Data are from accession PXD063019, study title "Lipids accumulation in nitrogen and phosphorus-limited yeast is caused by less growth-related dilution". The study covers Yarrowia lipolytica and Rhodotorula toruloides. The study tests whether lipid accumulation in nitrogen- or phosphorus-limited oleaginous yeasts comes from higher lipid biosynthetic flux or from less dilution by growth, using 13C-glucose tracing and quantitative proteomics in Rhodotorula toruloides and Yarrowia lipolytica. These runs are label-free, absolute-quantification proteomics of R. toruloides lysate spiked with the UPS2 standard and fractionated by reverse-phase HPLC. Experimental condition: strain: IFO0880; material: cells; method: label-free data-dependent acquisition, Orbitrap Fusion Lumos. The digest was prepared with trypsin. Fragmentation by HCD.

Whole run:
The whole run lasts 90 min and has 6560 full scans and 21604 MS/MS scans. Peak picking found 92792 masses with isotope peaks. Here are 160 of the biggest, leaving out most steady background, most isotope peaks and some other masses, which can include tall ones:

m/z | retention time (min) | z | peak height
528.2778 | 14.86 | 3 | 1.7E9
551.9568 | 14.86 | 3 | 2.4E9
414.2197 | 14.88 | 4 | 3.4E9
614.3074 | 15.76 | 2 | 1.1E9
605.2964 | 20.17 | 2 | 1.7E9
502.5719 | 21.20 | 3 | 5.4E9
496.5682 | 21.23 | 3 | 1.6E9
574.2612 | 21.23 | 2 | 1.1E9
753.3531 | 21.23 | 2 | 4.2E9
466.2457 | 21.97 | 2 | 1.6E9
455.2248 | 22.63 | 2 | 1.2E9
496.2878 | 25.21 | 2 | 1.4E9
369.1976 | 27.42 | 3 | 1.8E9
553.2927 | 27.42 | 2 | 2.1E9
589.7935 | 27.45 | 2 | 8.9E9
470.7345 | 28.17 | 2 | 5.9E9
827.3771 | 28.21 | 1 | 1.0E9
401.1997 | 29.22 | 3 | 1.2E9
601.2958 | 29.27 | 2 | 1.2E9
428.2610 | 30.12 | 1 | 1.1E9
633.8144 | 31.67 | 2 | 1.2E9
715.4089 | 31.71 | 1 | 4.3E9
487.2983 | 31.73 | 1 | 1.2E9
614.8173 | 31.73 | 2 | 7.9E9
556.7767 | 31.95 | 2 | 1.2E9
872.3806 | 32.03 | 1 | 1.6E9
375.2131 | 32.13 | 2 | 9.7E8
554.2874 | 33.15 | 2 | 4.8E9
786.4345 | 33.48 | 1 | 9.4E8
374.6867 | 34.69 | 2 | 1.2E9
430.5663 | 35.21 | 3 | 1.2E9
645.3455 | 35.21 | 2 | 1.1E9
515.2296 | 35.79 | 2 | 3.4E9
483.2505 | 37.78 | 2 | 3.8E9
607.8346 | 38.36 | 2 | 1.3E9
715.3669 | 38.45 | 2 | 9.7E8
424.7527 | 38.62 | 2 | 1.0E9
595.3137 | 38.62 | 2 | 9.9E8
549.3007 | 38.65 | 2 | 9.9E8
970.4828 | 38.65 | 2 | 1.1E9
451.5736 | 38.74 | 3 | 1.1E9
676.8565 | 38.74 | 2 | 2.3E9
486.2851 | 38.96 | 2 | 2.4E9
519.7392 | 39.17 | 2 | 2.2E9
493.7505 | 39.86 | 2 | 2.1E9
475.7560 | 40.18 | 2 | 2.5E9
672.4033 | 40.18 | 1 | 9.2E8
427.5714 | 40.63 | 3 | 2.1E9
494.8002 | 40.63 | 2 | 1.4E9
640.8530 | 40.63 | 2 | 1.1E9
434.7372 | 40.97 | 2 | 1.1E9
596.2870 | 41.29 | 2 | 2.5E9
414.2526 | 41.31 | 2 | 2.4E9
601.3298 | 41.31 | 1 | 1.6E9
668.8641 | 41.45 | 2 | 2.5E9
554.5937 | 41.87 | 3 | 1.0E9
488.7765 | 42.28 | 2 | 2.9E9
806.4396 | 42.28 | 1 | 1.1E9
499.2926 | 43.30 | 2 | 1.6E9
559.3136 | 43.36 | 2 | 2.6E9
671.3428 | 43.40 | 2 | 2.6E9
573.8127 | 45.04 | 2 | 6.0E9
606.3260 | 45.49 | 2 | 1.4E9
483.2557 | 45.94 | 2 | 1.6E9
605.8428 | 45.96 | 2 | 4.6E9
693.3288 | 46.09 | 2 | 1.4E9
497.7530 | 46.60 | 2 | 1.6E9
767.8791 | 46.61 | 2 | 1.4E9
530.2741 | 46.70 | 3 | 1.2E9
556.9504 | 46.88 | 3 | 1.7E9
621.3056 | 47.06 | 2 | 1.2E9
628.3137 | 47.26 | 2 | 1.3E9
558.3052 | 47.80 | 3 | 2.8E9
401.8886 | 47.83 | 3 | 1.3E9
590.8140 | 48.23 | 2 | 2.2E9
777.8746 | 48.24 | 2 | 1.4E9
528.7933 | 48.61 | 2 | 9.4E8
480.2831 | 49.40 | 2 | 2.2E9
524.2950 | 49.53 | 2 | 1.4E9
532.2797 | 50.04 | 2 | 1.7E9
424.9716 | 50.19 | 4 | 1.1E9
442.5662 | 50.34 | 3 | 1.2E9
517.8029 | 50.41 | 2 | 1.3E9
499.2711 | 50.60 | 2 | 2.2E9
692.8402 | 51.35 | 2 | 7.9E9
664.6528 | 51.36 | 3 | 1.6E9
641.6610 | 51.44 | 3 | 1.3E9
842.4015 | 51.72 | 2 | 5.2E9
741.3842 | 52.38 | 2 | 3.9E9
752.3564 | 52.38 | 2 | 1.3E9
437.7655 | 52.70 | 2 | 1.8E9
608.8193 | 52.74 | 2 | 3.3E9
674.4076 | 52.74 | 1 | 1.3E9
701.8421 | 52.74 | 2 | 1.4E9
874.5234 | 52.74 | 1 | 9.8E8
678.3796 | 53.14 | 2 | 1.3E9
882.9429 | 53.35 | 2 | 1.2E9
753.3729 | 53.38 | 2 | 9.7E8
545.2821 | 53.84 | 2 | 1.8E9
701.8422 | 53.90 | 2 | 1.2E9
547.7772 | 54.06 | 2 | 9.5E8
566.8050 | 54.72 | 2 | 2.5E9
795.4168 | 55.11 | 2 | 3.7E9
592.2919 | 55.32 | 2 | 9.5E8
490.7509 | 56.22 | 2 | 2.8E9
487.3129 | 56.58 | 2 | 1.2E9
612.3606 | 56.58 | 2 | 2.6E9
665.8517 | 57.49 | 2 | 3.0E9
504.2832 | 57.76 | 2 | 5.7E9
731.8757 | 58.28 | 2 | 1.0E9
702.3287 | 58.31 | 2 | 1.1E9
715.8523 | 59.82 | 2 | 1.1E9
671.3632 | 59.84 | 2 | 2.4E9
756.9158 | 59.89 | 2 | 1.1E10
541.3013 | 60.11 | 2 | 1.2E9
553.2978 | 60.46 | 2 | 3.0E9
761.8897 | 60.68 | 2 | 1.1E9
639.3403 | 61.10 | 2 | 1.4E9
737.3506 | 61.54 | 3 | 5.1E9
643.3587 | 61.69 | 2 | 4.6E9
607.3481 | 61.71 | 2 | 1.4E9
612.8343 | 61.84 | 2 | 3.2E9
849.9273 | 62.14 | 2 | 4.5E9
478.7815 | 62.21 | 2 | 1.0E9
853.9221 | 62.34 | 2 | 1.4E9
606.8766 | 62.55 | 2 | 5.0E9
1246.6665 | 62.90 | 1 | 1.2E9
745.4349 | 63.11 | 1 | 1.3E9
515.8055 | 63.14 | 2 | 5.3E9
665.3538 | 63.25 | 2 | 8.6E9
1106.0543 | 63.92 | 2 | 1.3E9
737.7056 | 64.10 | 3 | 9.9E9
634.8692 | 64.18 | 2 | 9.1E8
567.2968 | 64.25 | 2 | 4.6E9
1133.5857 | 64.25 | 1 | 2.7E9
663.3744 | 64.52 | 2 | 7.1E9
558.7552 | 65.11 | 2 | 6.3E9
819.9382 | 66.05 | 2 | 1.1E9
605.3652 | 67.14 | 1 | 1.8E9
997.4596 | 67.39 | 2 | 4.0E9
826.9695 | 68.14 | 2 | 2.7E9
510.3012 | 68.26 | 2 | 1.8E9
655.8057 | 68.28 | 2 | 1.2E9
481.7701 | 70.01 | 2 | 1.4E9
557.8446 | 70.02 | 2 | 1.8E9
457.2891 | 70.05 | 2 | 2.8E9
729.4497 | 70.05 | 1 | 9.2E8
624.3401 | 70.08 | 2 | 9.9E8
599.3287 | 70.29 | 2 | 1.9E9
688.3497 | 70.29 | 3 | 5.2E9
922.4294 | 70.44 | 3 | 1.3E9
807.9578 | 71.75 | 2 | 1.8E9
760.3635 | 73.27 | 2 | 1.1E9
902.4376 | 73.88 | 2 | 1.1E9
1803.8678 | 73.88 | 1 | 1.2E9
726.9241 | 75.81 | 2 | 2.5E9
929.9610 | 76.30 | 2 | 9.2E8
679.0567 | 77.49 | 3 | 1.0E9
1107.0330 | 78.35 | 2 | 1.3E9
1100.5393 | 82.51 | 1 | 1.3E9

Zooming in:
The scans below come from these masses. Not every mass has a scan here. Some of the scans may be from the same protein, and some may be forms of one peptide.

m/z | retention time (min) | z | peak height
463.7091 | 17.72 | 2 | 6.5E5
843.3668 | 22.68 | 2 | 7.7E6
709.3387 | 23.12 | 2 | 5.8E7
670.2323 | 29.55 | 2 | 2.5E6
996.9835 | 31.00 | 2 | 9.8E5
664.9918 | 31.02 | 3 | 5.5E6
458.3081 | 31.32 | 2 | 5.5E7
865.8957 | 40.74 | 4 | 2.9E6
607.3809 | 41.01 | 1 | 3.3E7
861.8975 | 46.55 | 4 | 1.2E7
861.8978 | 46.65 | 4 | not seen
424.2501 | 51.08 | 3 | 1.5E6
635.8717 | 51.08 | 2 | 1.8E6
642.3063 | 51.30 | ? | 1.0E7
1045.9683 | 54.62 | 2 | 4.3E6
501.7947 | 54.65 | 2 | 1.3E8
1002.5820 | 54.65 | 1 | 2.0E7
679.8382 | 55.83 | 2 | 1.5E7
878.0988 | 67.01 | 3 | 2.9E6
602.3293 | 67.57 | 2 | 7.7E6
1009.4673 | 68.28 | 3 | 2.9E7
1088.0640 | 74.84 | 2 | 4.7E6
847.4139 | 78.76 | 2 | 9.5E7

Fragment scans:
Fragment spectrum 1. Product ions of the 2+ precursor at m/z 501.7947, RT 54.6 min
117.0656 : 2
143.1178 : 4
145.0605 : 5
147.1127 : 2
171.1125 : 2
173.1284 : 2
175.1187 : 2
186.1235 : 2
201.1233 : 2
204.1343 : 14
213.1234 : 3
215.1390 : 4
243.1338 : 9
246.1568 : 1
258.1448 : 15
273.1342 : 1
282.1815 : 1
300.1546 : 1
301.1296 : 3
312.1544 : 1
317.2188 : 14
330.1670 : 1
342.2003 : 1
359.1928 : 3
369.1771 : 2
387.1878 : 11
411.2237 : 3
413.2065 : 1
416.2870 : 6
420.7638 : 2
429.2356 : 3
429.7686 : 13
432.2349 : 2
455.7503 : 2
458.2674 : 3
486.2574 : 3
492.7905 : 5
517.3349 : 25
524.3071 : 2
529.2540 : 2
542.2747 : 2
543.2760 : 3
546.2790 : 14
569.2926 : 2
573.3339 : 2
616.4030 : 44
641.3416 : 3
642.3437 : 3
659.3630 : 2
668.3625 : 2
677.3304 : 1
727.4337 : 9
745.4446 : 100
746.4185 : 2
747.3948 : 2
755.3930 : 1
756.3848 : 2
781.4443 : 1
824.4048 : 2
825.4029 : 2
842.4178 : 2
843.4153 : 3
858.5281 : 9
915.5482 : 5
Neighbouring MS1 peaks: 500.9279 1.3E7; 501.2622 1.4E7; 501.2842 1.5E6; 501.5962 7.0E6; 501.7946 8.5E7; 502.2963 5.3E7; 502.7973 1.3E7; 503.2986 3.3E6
What each peak is:
  147.1127 y1
  204.1343 y2
  317.2188 y3
  416.2870 y4
  517.3349 y5
  616.4030 y6
  745.4446 y7
  858.5281 y8
  429.7686 y8^2
  915.5482 y9
  145.0605 b2
  258.1448 b3
  387.1878 b4
  486.2574 b5
  186.1235 y2-18
  727.4337 y7-18
  420.7638 y8-18^2
  369.1771 b4-18
  569.2926 b6-18
  668.3625 b7-18
  781.4443 b8-18
  117.0656 a2
  359.1928 a4
  492.7905 precursor-18^2
  143.1178 int GI-28
  171.1125 int GI
  173.1284 int VT-28
  201.1233 int VT
  215.1390 int IE-28
  243.1338 int IE
  300.1546 int GIE
  312.1544 int EVT-18
  330.1670 int EVT
  342.2003 int IEV
  429.2356 int EVTV
Peptide call: SGIEVTVLGK [0.99]
Looks chimeric with: YHLGAVNSINWAR (3+), giving y1 175.1187, y2 246.1568, b2 301.1296, y3 432.2349, b5 542.2747, y4 546.2790, b6 641.3416, y5 659.3630, b8 842.4178

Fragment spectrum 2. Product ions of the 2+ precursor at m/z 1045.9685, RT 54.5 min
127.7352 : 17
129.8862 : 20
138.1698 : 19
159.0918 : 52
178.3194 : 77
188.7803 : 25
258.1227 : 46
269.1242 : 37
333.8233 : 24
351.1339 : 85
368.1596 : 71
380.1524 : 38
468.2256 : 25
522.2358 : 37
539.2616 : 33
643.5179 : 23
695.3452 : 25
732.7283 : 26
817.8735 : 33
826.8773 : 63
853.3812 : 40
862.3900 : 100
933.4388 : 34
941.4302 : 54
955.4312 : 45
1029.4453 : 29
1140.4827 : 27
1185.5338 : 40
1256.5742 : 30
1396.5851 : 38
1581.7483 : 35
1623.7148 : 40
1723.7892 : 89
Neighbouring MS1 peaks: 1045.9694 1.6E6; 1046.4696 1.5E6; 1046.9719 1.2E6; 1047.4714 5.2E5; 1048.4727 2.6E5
What each peak is:
  368.1596 y2
  1140.4827 y9
  1396.5851 y12
  1623.7148 y15
  269.1242 b3
  468.2256 b6
  539.2616 b7
  695.3452 b9
  826.8773 b18^2
  1723.7892 b19
  862.3900 b19^2
  955.4312 b20^2
  380.1524 b5-17
  522.2358 b7-17
  933.4388 b12-18
  817.8735 b18-18^2
  853.3812 b19-18^2
  258.1227 int AW
  159.0918 imm. W
Peptide call: GPNGAAAGVGAQHSQDYAAWY [0.90]

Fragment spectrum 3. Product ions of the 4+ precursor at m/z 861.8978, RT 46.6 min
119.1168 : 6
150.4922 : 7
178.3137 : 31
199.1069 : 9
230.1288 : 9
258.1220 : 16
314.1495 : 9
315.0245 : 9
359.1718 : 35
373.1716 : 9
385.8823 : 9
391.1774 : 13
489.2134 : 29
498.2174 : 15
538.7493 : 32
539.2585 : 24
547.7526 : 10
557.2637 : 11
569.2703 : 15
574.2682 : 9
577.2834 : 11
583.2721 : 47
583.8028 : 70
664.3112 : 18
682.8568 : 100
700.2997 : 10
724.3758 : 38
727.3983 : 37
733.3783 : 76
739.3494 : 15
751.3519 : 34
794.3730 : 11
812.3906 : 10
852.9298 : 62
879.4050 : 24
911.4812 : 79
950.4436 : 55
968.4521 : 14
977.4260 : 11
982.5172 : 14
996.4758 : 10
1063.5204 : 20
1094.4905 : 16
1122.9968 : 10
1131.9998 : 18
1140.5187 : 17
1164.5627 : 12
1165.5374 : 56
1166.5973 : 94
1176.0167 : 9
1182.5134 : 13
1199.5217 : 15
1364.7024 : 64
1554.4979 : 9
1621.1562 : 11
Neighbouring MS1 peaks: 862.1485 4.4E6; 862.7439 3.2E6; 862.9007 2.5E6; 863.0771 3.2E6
What each peak is:
  391.1774 y3
  577.2834 y5
  664.3112 y6
  751.3519 y7
  879.4050 y8
  950.4436 y9
  1063.5204 y10
  1164.5627 y11
  1140.5187 y24^2
  498.2174 b10^2
  1094.4905 b11
  547.7526 b11^2
  1165.5374 b12
  583.2721 b12^2
  739.3494 b16^2
  968.4521 b21^2
  373.1716 y3-18
  977.4260 b10-18
  489.2134 b10-18^2
  538.7493 b11-18^2
  574.2682 b12-18^2
  794.3730 b18-18^2
  1131.9998 b25-18^2
  1182.5134 b26-18^2
Peptide call: SHHGPSASFSVAPSAGAGQMASGNSTLAQSSSVEDK [0.90]

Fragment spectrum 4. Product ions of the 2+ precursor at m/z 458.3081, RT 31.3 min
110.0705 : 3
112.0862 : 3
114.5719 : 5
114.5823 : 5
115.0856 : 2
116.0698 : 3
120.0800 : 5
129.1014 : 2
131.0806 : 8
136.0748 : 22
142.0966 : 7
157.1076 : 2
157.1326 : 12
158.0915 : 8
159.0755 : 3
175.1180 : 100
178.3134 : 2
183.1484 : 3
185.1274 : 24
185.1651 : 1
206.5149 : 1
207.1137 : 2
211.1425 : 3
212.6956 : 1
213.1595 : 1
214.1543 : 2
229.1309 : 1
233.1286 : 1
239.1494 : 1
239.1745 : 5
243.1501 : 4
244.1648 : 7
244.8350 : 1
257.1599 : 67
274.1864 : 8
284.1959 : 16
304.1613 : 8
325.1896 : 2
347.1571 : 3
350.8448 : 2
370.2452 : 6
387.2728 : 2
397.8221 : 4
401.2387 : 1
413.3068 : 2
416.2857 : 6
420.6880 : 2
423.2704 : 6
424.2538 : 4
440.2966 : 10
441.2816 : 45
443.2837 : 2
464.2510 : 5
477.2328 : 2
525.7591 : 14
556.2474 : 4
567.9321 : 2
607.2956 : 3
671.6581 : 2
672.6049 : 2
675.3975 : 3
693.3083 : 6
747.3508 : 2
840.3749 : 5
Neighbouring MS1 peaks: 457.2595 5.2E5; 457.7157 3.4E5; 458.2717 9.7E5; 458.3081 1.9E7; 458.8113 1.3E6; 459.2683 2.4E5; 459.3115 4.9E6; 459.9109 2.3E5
What each peak is: none made
Peptide call: unidentified

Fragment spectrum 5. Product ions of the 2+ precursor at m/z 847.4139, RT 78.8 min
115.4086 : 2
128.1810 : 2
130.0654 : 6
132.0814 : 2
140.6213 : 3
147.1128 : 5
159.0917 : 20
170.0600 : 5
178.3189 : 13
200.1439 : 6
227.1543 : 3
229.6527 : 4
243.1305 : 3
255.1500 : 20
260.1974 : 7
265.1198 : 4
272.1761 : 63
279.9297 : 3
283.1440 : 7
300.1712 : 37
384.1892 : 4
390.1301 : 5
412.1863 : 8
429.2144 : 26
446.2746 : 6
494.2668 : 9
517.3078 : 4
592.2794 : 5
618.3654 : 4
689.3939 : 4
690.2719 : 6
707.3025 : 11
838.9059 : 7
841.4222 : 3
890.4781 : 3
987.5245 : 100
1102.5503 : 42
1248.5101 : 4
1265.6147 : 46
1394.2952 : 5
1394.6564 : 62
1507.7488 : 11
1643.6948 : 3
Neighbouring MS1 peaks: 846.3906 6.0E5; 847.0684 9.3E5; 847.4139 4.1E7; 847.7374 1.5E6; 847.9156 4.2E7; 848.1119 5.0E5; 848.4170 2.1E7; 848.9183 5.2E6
What each peak is:
  147.1128 y1
  260.1974 y2
  446.2746 y3
  517.3078 y4
  618.3654 y5
  689.3939 y6
  890.4781 y8
  987.5245 y9
  494.2668 y9^2
  1102.5503 y10
  1265.6147 y11
  1394.6564 y12
  1507.7488 y13
  300.1712 b2
  429.2144 b3
  592.2794 b4
  707.3025 b5
  272.1761 a2
  838.9059 precursor-17^2
  159.0917 imm. W
Peptide call: WLEYDPSNATAWIK [0.99]

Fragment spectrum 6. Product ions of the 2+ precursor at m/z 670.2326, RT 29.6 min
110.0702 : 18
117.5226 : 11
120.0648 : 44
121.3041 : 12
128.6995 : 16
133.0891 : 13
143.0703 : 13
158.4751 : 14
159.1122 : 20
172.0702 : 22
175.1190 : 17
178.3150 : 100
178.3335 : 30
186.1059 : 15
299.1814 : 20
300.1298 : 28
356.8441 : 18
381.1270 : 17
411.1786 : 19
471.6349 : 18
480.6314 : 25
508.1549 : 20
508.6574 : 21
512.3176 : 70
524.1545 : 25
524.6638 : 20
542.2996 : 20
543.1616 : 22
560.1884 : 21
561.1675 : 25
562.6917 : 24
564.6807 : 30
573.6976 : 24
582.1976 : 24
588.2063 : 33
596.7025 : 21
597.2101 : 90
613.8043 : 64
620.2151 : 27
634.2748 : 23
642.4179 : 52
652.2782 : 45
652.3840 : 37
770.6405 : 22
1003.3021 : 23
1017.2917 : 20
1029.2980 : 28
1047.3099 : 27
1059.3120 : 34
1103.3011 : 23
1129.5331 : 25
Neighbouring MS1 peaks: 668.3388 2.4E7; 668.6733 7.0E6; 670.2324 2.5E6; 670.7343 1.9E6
What each peak is: none made
Peptide call: no reliable match

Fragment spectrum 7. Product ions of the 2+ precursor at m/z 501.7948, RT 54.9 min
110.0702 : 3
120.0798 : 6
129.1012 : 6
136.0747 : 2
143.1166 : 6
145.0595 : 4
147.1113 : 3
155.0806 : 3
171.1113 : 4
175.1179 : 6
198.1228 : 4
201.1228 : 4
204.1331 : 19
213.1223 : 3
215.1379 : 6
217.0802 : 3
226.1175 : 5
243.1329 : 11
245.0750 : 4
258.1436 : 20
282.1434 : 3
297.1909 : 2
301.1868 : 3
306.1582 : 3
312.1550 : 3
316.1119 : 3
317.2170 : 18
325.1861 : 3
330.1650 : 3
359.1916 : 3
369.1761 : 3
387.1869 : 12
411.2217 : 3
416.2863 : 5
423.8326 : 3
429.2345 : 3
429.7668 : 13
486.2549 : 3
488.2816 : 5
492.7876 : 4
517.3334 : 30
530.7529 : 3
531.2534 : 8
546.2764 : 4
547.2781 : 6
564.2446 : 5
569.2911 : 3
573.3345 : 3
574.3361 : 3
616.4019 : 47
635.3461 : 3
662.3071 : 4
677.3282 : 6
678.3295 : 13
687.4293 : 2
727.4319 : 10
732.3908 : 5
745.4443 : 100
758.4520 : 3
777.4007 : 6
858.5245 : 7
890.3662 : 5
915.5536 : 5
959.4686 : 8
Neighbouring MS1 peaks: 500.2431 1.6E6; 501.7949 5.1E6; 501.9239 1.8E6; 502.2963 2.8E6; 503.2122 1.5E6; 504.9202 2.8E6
Same precursor as scan 1 and at about the same time. Recurring here: scan 1's y3, y4, y5, y6, y7, y8, y8^2 and y9.
What each peak is:
  147.1113 y1
  204.1331 y2
  317.2170 y3
  416.2863 y4
  517.3334 y5
  616.4019 y6
  745.4443 y7
  858.5245 y8
  429.7668 y8^2
  915.5536 y9
  145.0595 b2
  258.1436 b3
  387.1869 b4
  486.2549 b5
  129.1012 y1-18
  727.4319 y7-18
  369.1761 b4-18
  569.2911 b6-18
  359.1916 a4
  492.7876 precursor-18^2
  143.1166 int GI-28
  171.1113 int GI
  201.1228 int VT
  215.1379 int IE-28
  243.1329 int IE
  312.1550 int EVT-18
  330.1650 int EVT
  429.2345 int EVTV
Peptide call: SGIEVTVLGK [0.99]

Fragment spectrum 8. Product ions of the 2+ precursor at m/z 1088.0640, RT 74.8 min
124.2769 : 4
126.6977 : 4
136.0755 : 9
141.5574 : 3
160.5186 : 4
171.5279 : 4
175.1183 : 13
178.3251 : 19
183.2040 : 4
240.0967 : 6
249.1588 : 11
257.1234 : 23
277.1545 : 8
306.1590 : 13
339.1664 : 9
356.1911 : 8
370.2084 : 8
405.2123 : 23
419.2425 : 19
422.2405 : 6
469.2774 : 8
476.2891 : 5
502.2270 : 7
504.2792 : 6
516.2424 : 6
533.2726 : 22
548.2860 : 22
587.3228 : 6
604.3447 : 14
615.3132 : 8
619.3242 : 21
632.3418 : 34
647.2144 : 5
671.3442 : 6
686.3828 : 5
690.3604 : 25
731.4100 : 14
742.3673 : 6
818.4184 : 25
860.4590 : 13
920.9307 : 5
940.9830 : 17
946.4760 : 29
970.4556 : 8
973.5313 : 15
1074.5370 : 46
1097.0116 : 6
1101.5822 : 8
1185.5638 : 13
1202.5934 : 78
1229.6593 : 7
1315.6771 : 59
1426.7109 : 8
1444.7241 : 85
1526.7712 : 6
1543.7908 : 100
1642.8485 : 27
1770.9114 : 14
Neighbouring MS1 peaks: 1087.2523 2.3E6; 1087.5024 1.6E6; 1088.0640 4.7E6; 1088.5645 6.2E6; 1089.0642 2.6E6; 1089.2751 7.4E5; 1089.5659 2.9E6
What each peak is:
  175.1183 y1
  306.1590 y2
  419.2425 y3
  548.2860 y4
  619.3242 y5
  690.3604 y6
  818.4184 y7
  946.4760 y8
  1074.5370 y9
  1202.5934 y10
  1315.6771 y11
  1444.7241 y12
  1543.7908 y13
  1642.8485 y14
  1770.9114 y15
  277.1545 b2
  405.2123 b3
  533.2726 b4
  632.3418 b5
  731.4100 b6
  860.4590 b7
  973.5313 b8
  1101.5822 b9
  1229.6593 b10
  1185.5638 y10-17
  1426.7109 y12-18
  1526.7712 y13-17
  940.9830 y16-18^2
  516.2424 b4-17
  615.3132 b5-17
  249.1588 a2
  604.3447 a5
  257.1234 int QQ
  356.1911 int QQV
  370.2084 int LQQ
  469.2774 int LQQV
  136.0755 imm. Y
Peptide call: YLQQVVELQQQQAAELMR [0.99]

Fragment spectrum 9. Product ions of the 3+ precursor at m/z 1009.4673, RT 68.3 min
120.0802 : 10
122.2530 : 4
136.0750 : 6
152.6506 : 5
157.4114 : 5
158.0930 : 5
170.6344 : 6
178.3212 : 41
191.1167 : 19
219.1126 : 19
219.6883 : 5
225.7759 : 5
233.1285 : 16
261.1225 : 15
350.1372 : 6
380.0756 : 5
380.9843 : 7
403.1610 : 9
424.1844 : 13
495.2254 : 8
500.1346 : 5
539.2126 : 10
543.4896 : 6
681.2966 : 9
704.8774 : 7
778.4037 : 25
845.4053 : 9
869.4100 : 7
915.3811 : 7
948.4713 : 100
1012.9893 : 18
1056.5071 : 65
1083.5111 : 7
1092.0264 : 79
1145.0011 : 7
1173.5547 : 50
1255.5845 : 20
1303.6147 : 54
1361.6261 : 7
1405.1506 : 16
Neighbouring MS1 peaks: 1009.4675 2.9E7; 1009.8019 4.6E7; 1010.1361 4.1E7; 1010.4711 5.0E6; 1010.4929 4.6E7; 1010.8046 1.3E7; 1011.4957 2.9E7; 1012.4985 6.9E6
What each peak is:
  704.8774 y12^2
  778.4037 y13^2
  948.4713 y16^2
  1012.9893 y17^2
  1056.5071 y18^2
  1092.0264 y19^2
  1173.5547 y20^2
  1303.6147 y22^2
  219.1126 b2
  681.2966 b6
  915.3811 b8
  158.0930 y1-17
  1083.5111 y19-17^2
  403.1610 b4-18
  191.1167 a2
  233.1285 int PY-28
  261.1225 int PY
  350.1372 int FSD
  424.1844 int PYY
  495.2254 int PYYA
  539.2126 int DPYY
  120.0802 imm. F
  136.0750 imm. Y
Peptide call: AFSDPYYASEPQDFNPLAAEQERPQR [0.90]

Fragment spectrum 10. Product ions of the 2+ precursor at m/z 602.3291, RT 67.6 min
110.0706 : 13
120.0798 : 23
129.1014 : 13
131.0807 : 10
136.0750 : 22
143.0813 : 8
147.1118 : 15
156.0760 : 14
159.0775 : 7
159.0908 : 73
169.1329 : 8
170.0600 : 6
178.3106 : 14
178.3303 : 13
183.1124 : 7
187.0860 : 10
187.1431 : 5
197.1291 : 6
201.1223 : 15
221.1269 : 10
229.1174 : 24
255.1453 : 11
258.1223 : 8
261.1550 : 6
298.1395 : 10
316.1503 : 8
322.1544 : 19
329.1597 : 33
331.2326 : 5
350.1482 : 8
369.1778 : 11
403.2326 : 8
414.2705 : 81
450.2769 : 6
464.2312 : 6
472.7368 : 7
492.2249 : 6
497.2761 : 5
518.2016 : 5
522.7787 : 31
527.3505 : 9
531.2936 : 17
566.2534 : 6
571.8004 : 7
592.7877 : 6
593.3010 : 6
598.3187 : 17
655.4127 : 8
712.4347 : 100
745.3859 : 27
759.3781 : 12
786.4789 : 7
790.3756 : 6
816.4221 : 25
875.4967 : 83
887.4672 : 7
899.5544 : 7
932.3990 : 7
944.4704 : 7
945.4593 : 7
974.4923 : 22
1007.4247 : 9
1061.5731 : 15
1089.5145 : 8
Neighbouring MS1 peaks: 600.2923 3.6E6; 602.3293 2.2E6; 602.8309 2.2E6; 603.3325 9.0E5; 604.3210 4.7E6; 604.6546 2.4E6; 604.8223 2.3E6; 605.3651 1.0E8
What each peak is:
  147.1118 y1
  414.2705 y4
  527.3505 y5
  655.4127 y6
  712.4347 y7
  875.4967 y8
  1061.5731 y9
  531.2936 y9^2
  143.0813 b2
  329.1597 b3
  492.2249 b4
  790.3756 b7
  944.4704 b9
  129.1014 y1-18
  522.7787 y9-17^2
  464.2312 a4
  258.1223 int AW
  322.1544 int WY-28
  350.1482 int WY
  136.0750 imm. Y
  159.0908 imm. W
Peptide call: AAWYGQIPGLK [0.99]

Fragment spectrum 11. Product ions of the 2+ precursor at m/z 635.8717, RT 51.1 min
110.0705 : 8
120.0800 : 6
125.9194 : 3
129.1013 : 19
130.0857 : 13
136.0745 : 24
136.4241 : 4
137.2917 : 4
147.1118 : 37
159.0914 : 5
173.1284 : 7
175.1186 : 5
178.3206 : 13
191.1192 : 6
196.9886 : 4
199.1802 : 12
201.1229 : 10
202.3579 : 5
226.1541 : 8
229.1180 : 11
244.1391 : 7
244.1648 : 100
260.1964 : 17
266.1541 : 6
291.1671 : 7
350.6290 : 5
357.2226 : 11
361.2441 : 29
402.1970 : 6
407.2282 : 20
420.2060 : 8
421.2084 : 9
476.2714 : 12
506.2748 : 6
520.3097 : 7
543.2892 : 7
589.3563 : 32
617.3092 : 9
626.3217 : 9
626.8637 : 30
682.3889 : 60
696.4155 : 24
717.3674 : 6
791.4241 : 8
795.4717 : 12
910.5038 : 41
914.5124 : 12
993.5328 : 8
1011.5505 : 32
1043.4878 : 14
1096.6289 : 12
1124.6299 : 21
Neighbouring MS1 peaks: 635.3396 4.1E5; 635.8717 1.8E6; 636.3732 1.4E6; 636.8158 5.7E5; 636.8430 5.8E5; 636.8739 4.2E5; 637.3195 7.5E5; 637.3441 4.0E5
What each peak is:
  147.1118 y1
  260.1964 y2
  361.2441 y3
  476.2714 y4
  589.3563 y5
  914.5124 y8
  201.1229 b2
  357.2226 b3
  682.3889 b6
  795.4717 b7
  910.5038 b8
  1011.5505 b9
  506.2748 b9^2
  1124.6299 b10
  129.1013 y1-18
  130.0857 y1-17
  993.5328 b9-18
  173.1284 a2
  1096.6289 a10
  626.8637 precursor-18^2
  229.1180 int LD
Peptide call: SIRPLDIDTIK [0.99]

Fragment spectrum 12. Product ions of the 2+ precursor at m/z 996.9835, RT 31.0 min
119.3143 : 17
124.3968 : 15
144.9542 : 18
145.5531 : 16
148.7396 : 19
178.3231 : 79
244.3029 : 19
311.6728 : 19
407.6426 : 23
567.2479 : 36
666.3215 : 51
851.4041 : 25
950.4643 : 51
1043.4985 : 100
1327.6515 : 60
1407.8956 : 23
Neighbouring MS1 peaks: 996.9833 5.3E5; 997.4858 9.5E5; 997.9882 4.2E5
What each peak is:
  1043.4985 y11
  1327.6515 y15
  567.2479 b6
  666.3215 b7
  851.4041 b10
  950.4643 b11
Peptide call: ATHADAVGGAVPAGETDAASPK [0.60]

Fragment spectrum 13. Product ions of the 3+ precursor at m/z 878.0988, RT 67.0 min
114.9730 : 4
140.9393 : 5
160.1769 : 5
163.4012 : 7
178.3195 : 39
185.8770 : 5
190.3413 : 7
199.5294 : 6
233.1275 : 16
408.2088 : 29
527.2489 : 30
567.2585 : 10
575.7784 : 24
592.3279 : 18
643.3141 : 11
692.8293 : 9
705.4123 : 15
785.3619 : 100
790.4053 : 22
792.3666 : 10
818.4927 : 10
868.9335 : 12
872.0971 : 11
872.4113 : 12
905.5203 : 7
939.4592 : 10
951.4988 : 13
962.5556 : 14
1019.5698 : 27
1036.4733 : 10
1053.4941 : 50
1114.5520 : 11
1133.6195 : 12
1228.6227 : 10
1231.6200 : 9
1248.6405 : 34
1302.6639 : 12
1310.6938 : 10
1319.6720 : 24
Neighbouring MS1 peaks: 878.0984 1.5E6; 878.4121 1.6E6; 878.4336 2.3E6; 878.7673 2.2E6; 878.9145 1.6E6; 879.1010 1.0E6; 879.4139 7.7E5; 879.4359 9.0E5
What each peak is:
  408.2088 y4
  592.3279 y6
  705.4123 y7
  818.4927 y8
  905.5203 y9
  962.5556 y10
  1019.5698 y11
  1133.6195 y12
  1248.6405 y13
  1319.6720 y14
  790.4053 y16^2
  792.3666 b7
  939.4592 b8
  1053.4941 b9
  527.2489 b9^2
  575.7784 b10^2
  692.8293 b12^2
  1231.6200 y13-17
  1302.6639 y14-17
  1036.4733 b9-17
  567.2585 b10-17^2
  872.0971 precursor-18^3
  872.4113 precursor-17^3
Peptide call: MGPIQHQFNPYADNGGSILAISSSK [0.99]

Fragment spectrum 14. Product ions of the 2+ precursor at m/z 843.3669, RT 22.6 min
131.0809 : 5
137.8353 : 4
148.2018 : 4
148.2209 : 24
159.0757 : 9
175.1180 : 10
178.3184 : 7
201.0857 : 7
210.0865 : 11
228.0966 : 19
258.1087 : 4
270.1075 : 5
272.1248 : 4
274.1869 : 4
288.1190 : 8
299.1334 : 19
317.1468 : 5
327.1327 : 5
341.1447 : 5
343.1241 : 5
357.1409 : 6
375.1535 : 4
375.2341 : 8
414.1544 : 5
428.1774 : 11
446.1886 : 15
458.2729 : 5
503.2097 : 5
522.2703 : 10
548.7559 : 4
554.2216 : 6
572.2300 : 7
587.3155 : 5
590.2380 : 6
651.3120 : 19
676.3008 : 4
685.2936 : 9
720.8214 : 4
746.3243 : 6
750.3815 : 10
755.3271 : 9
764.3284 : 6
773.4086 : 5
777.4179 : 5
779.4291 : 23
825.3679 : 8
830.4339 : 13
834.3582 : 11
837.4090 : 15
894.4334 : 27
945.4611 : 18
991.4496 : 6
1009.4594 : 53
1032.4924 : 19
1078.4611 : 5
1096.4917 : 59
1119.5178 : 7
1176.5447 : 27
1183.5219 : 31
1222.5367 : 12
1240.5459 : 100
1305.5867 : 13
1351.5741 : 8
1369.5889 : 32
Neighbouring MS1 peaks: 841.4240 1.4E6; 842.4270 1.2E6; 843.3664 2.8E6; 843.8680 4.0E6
What each peak is:
  175.1180 y1
  274.1869 y2
  375.2341 y3
  522.2703 y4
  651.3120 y5
  750.3815 y6
  837.4090 y7
  894.4334 y8
  1009.4594 y9
  1096.4917 y10
  548.7559 y10^2
  1183.5219 y11
  1240.5459 y12
  1369.5889 y13
  685.2936 y13^2
  720.8214 y14^2
  764.3284 y15^2
  159.0757 b2
  317.1468 b4
  446.1886 b5
  503.2097 b6
  590.2380 b7
  458.2729 y4-64
  587.3155 y5-64
  773.4086 y7-64
  830.4339 y8-64
  945.4611 y9-64
  991.4496 y9-18
  1032.4924 y10-64
  1176.5447 y12-64
  1222.5367 y12-18
  1305.5867 y13-64
  1351.5741 y13-18
  676.3008 y13-18^2
  755.3271 y15-18^2
  228.0966 b3-18
  299.1334 b4-18
  428.1774 b5-18
  572.2300 b7-18
  131.0809 a2
  834.3582 precursor-18^2
  201.0857 int AE
  258.1087 int AEG
  270.1075 int SAE-18
  288.1190 int SAE
  375.1535 int SSAE
Peptide call: ASSAEGSSDGSVEM(ox)TVR [0.99]

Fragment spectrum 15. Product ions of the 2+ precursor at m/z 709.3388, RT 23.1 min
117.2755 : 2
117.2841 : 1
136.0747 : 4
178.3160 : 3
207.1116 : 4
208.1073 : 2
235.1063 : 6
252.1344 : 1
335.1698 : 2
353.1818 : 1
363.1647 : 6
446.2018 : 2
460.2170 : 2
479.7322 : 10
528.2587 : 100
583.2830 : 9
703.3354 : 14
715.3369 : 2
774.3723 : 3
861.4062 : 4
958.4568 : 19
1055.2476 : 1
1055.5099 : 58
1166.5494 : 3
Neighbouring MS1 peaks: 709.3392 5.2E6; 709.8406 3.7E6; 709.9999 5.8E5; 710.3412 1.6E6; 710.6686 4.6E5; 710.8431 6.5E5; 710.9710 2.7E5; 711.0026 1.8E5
What each peak is:
  703.3354 y6
  774.3723 y7
  861.4062 y8
  958.4568 y9
  479.7322 y9^2
  1055.5099 y10
  528.2587 y10^2
  235.1063 b2
  363.1647 b3
  460.2170 b4
  715.3369 b7
  1166.5494 y11-17
  583.2830 y11-18^2
  207.1116 a2
  335.1698 a3
  353.1818 int PPSA
  136.0747 imm. Y
Peptide call: YAQPPSAPEQSSR [0.99]

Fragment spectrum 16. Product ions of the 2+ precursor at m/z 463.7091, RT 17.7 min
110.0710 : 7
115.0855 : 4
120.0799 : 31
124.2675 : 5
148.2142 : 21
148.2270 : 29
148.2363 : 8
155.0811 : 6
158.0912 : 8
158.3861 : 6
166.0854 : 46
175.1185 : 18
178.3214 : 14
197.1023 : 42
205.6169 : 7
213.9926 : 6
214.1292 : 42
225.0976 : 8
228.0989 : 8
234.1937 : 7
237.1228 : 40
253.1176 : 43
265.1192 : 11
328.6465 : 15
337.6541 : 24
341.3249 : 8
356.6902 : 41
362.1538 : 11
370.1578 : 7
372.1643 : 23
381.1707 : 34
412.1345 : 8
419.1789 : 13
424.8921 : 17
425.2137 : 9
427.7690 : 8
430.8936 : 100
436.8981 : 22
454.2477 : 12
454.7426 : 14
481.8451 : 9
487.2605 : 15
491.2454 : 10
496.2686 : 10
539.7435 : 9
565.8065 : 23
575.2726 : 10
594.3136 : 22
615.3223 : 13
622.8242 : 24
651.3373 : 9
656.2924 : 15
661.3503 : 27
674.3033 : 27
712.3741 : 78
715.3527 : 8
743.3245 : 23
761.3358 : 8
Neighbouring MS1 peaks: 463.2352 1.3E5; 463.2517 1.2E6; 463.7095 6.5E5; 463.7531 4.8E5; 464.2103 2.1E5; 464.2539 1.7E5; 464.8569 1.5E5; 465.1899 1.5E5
What each peak is:
  166.0854 y1
  253.1176 y2
  225.0976 b2
  362.1538 b3
  419.1789 b4
  674.3033 b7
  337.6541 b7^2
  761.3358 b8
  381.1707 b8^2
  656.2924 b7-18
  328.6465 b7-18^2
  743.3245 b8-18
  372.1643 b8-18^2
  197.1023 a2
  110.0710 imm. H
  120.0799 imm. F
Peptide call: SHHGPSASF [0.95]

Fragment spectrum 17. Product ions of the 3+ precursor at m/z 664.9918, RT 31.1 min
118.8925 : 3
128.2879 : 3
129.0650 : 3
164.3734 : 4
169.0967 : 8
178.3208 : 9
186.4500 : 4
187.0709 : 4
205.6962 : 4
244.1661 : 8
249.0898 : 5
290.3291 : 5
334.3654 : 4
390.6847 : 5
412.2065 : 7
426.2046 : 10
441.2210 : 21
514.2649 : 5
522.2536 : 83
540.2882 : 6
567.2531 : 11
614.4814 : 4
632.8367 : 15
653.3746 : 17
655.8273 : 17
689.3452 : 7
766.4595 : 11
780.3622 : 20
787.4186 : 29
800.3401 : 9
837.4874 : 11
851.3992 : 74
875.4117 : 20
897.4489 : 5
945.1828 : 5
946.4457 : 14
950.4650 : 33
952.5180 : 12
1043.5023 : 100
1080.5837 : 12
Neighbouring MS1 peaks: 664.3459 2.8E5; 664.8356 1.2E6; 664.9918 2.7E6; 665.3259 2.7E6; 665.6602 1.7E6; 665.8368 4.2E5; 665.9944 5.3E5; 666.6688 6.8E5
What each peak is:
  244.1661 y2
  689.3452 y7
  875.4117 y9
  946.4457 y10
  1043.5023 y11
  522.2536 y11^2
  567.2531 b6
  780.3622 b9
  390.6847 b9^2
  851.3992 b10
  426.2046 b10^2
  950.4650 b11
  129.0650 int GA
  169.0967 int PA
  187.0709 int AD
Peptide call: ATHADAVGGAVPAGETDAASPK [0.90]

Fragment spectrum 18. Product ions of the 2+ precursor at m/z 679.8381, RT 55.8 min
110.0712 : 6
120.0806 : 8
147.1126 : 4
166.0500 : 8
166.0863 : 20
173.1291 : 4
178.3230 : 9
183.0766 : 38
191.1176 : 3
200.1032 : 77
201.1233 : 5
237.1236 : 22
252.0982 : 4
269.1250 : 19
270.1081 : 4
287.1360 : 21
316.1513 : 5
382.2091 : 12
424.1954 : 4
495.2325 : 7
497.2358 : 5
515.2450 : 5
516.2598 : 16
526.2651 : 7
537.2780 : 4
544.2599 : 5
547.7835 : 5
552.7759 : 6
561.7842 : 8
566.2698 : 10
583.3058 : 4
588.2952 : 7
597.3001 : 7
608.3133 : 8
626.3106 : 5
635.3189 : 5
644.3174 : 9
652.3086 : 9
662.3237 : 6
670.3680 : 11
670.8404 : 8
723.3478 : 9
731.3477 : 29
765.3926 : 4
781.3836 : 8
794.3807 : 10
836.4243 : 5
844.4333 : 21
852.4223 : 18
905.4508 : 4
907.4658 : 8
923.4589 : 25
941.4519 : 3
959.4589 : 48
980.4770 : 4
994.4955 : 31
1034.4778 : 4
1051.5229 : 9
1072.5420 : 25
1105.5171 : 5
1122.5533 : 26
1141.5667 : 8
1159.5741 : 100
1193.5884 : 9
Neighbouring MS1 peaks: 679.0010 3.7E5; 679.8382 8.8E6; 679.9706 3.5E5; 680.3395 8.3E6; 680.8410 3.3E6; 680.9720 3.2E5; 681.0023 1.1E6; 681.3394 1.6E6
What each peak is:
  166.0863 y1
  237.1236 y2
  516.2598 y5
  644.3174 y6
  731.3477 y7
  844.4333 y8
  959.4589 y9
  1072.5420 y10
  1159.5741 y11
  200.1032 b2
  287.1360 b3
  515.2450 b5
  980.4770 b9
  1051.5229 b10
  526.2651 b10^2
  1122.5533 b11
  561.7842 b11^2
  1193.5884 b12
  597.3001 b12^2
  941.4519 y9-18
  1141.5667 y11-18
  635.3189 y12-18^2
  183.0766 b2-17
  269.1250 b3-18
  270.1081 b3-17
  382.2091 b4-18
  497.2358 b5-18
  1105.5171 b11-17
  552.7759 b11-18^2
  588.2952 b12-18^2
  670.8404 precursor-18^2
  173.1291 int SL-28
  201.1233 int SL
  316.1513 int SLD
  424.1954 int SQHA
  110.0712 imm. H
  120.0806 imm. F
Peptide call: AQSLDLSQHAAAF [0.99]

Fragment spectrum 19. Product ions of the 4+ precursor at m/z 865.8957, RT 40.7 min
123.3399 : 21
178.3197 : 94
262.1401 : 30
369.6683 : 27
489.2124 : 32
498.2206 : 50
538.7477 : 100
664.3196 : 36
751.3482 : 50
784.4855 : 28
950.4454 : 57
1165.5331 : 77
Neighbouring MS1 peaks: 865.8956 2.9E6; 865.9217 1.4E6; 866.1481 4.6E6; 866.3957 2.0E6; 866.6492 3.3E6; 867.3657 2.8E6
Relative to scan 3, the neutral mass is about 15.99 Da heavier. Recurring here: scan 3's b10^2, b12, y6, y7 and y9.
What each peak is:
  262.1401 y2
  664.3196 y6
  751.3482 y7
  950.4454 y9
  498.2206 b10^2
  1165.5331 b12
  489.2124 b10-18^2
  538.7477 b11-18^2
Peptide call: SHHGPSASFSVAPSAGAGQM(ox)ASGNSTLAQSSSVEDK [0.60]

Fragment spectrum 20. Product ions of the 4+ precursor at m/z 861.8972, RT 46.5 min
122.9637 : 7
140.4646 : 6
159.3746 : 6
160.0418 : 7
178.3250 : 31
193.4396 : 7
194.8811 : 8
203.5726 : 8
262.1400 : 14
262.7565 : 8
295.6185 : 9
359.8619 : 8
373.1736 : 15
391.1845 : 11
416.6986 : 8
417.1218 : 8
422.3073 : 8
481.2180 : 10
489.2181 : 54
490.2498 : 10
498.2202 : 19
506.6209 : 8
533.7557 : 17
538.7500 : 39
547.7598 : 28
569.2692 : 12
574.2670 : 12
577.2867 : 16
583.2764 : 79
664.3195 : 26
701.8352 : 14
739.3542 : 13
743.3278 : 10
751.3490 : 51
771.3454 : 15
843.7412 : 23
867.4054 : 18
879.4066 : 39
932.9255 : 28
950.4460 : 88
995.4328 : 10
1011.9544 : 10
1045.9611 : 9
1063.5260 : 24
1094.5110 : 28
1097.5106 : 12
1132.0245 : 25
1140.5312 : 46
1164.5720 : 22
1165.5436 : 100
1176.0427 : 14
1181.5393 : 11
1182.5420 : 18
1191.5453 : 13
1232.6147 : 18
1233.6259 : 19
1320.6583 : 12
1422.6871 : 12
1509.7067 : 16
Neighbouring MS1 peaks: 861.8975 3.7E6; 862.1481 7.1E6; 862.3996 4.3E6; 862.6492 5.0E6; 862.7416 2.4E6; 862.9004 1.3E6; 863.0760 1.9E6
Same precursor as scan 3 and at about the same time. Shared peaks include that scan's y5, y6, y7, y8, y9, y10, y11 and y24^2.
What each peak is:
  262.1400 y2
  391.1845 y3
  490.2498 y4
  577.2867 y5
  664.3195 y6
  751.3490 y7
  879.4066 y8
  950.4460 y9
  1063.5260 y10
  1164.5720 y11
  1422.6871 y14
  1509.7067 y15
  1140.5312 y24^2
  1176.0427 y25^2
  995.4328 b10
  498.2202 b10^2
  1094.5110 b11
  547.7598 b11^2
  1165.5436 b12
  583.2764 b12^2
  739.3542 b16^2
  867.4054 b19^2
  932.9255 b20^2
  1011.9544 b22^2
  1097.5106 b24^2
  1191.5453 b26^2
  373.1736 y3-18
  1132.0245 y24-17^2
  743.3278 b8-18
  489.2181 b10-18^2
  538.7500 b11-18^2
  574.2670 b12-18^2
  701.8352 b15-18^2
  1182.5420 b26-18^2
Peptide call: SHHGPSASFSVAPSAGAGQMASGNSTLAQSSSVEDK [0.99]

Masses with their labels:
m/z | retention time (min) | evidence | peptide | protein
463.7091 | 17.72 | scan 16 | SHHGPSASF | K Homology domain-containing protein (A0A0K3CG51)
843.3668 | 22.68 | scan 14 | ASSAEGSSDGSVEM(ox)TVR | Pyruvate dehydrogenase E1 component subunit beta (A0A061AJ92)
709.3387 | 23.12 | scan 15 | YAQPPSAPEQSSR | t-SNARE (A0A2T0AIU7)
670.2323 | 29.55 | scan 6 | not assigned | -
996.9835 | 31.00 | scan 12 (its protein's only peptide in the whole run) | ATHADAVGGAVPAGETDAASPK (uncertain) | Structure-specific endonuclease subunit SLX4 (A0A2T0A833), if the peptide is right (rests on one peptide)
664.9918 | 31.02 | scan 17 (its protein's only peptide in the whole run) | ATHADAVGGAVPAGETDAASPK | Structure-specific endonuclease subunit SLX4 (A0A2T0A833) (rests on one peptide)
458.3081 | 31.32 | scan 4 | not assigned | -
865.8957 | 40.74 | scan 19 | SHHGPSASFSVAPSAGAGQM(ox)ASGNSTLAQSSSVEDK (uncertain) | K Homology domain-containing protein (A0A0K3CG51), if the peptide is right
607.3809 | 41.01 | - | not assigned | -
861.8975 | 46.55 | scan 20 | SHHGPSASFSVAPSAGAGQMASGNSTLAQSSSVEDK | K Homology domain-containing protein (A0A0K3CG51)
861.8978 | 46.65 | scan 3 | SHHGPSASFSVAPSAGAGQMASGNSTLAQSSSVEDK | K Homology domain-containing protein (A0A0K3CG51)
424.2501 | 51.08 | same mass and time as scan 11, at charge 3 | SIRPLDIDTIK | Pyruvate dehydrogenase E1 component subunit beta (A0A061AJ92)
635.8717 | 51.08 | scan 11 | SIRPLDIDTIK | Pyruvate dehydrogenase E1 component subunit beta (A0A061AJ92)
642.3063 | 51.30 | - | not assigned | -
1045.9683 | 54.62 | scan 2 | GPNGAAAGVGAQHSQDYAAWY | Pyruvate dehydrogenase E1 component subunit beta (A0A061AJ92)
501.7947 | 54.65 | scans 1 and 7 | SGIEVTVLGK | BY PROTMAP: gi|472583240|gb|EMS20883.1| pre-mRNA-splicing factor CLF1 [Rhodosporidium toruloides NP11] gi|647401787|emb|CDR48142.1| RHTO0S16e02168g1_1 [Rhodosporidium toruloides] (A0A0K3C9K1)
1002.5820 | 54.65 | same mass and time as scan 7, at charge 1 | SGIEVTVLGK | BY PROTMAP: gi|472583240|gb|EMS20883.1| pre-mRNA-splicing factor CLF1 [Rhodosporidium toruloides NP11] gi|647401787|emb|CDR48142.1| RHTO0S16e02168g1_1 [Rhodosporidium toruloides] (A0A0K3C9K1)
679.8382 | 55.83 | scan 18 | AQSLDLSQHAAAF | K Homology domain-containing protein (A0A0K3CG51)
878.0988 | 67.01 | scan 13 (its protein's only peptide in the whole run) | MGPIQHQFNPYADNGGSILAISSSK | 20S proteasome subunit beta 6 (A0A2S9ZXZ9) (rests on one peptide)
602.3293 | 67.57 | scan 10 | AAWYGQIPGLK | Pyruvate dehydrogenase E1 component subunit beta (A0A061AJ92)
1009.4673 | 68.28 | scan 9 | AFSDPYYASEPQDFNPLAAEQERPQR | t-SNARE (A0A2T0AIU7)
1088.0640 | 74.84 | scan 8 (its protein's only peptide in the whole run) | YLQQVVELQQQQAAELMR | BY PROTMAP: gi|472582070|gb|EMS19772.1| transcription regulator [Rhodosporidium toruloides NP11] gi|647394338|emb|CDR35567.1| RHTO0S01e02190g1_1 [Rhodosporidium toruloides] (A0A0K3CLH0) (rests on one peptide)
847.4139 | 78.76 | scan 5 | WLEYDPSNATAWIK | BY PROTMAP: gi|472583240|gb|EMS20883.1| pre-mRNA-splicing factor CLF1 [Rhodosporidium toruloides NP11] gi|647401787|emb|CDR48142.1| RHTO0S16e02168g1_1 [Rhodosporidium toruloides] (A0A0K3C9K1)

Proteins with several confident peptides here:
- Scans 1, 5 and 7: 2 peptides of BY PROTMAP: gi|472583240|gb|EMS20883.1| pre-mRNA-splicing factor CLF1 [Rhodosporidium toruloides NP11] gi|647401787|emb|CDR48142.1| RHTO0S16e02168g1_1 [Rhodosporidium toruloides] (FGENESH: predicted gene_2.240, A0A0K3C9K1). These scans cover residues 299-308 and 473-486 of its 737 residues.
- Scans 2, 10, 11 and 14: 4 peptides of Pyruvate dehydrogenase E1 component subunit beta (RHTO0S_02e11936g, A0A061AJ92). These scans cover residues 63-79, 189-216 and 314-324 of its 404 residues.
- Scans 3, 16, 18 and 20: 3 peptides of K Homology domain-containing protein (FGENESH: predicted gene_6.283, A0A0K3CG51). These scans cover residues 1064-1099 and 1121-1133 of its 1158 residues. Scan 19 may belong here too.
- Scans 9 and 15: 2 peptides of t-SNARE (AAT19DRAFT_8987, A0A2T0AIU7). These scans cover residues 17-29 and 35-60 of its 640 residues.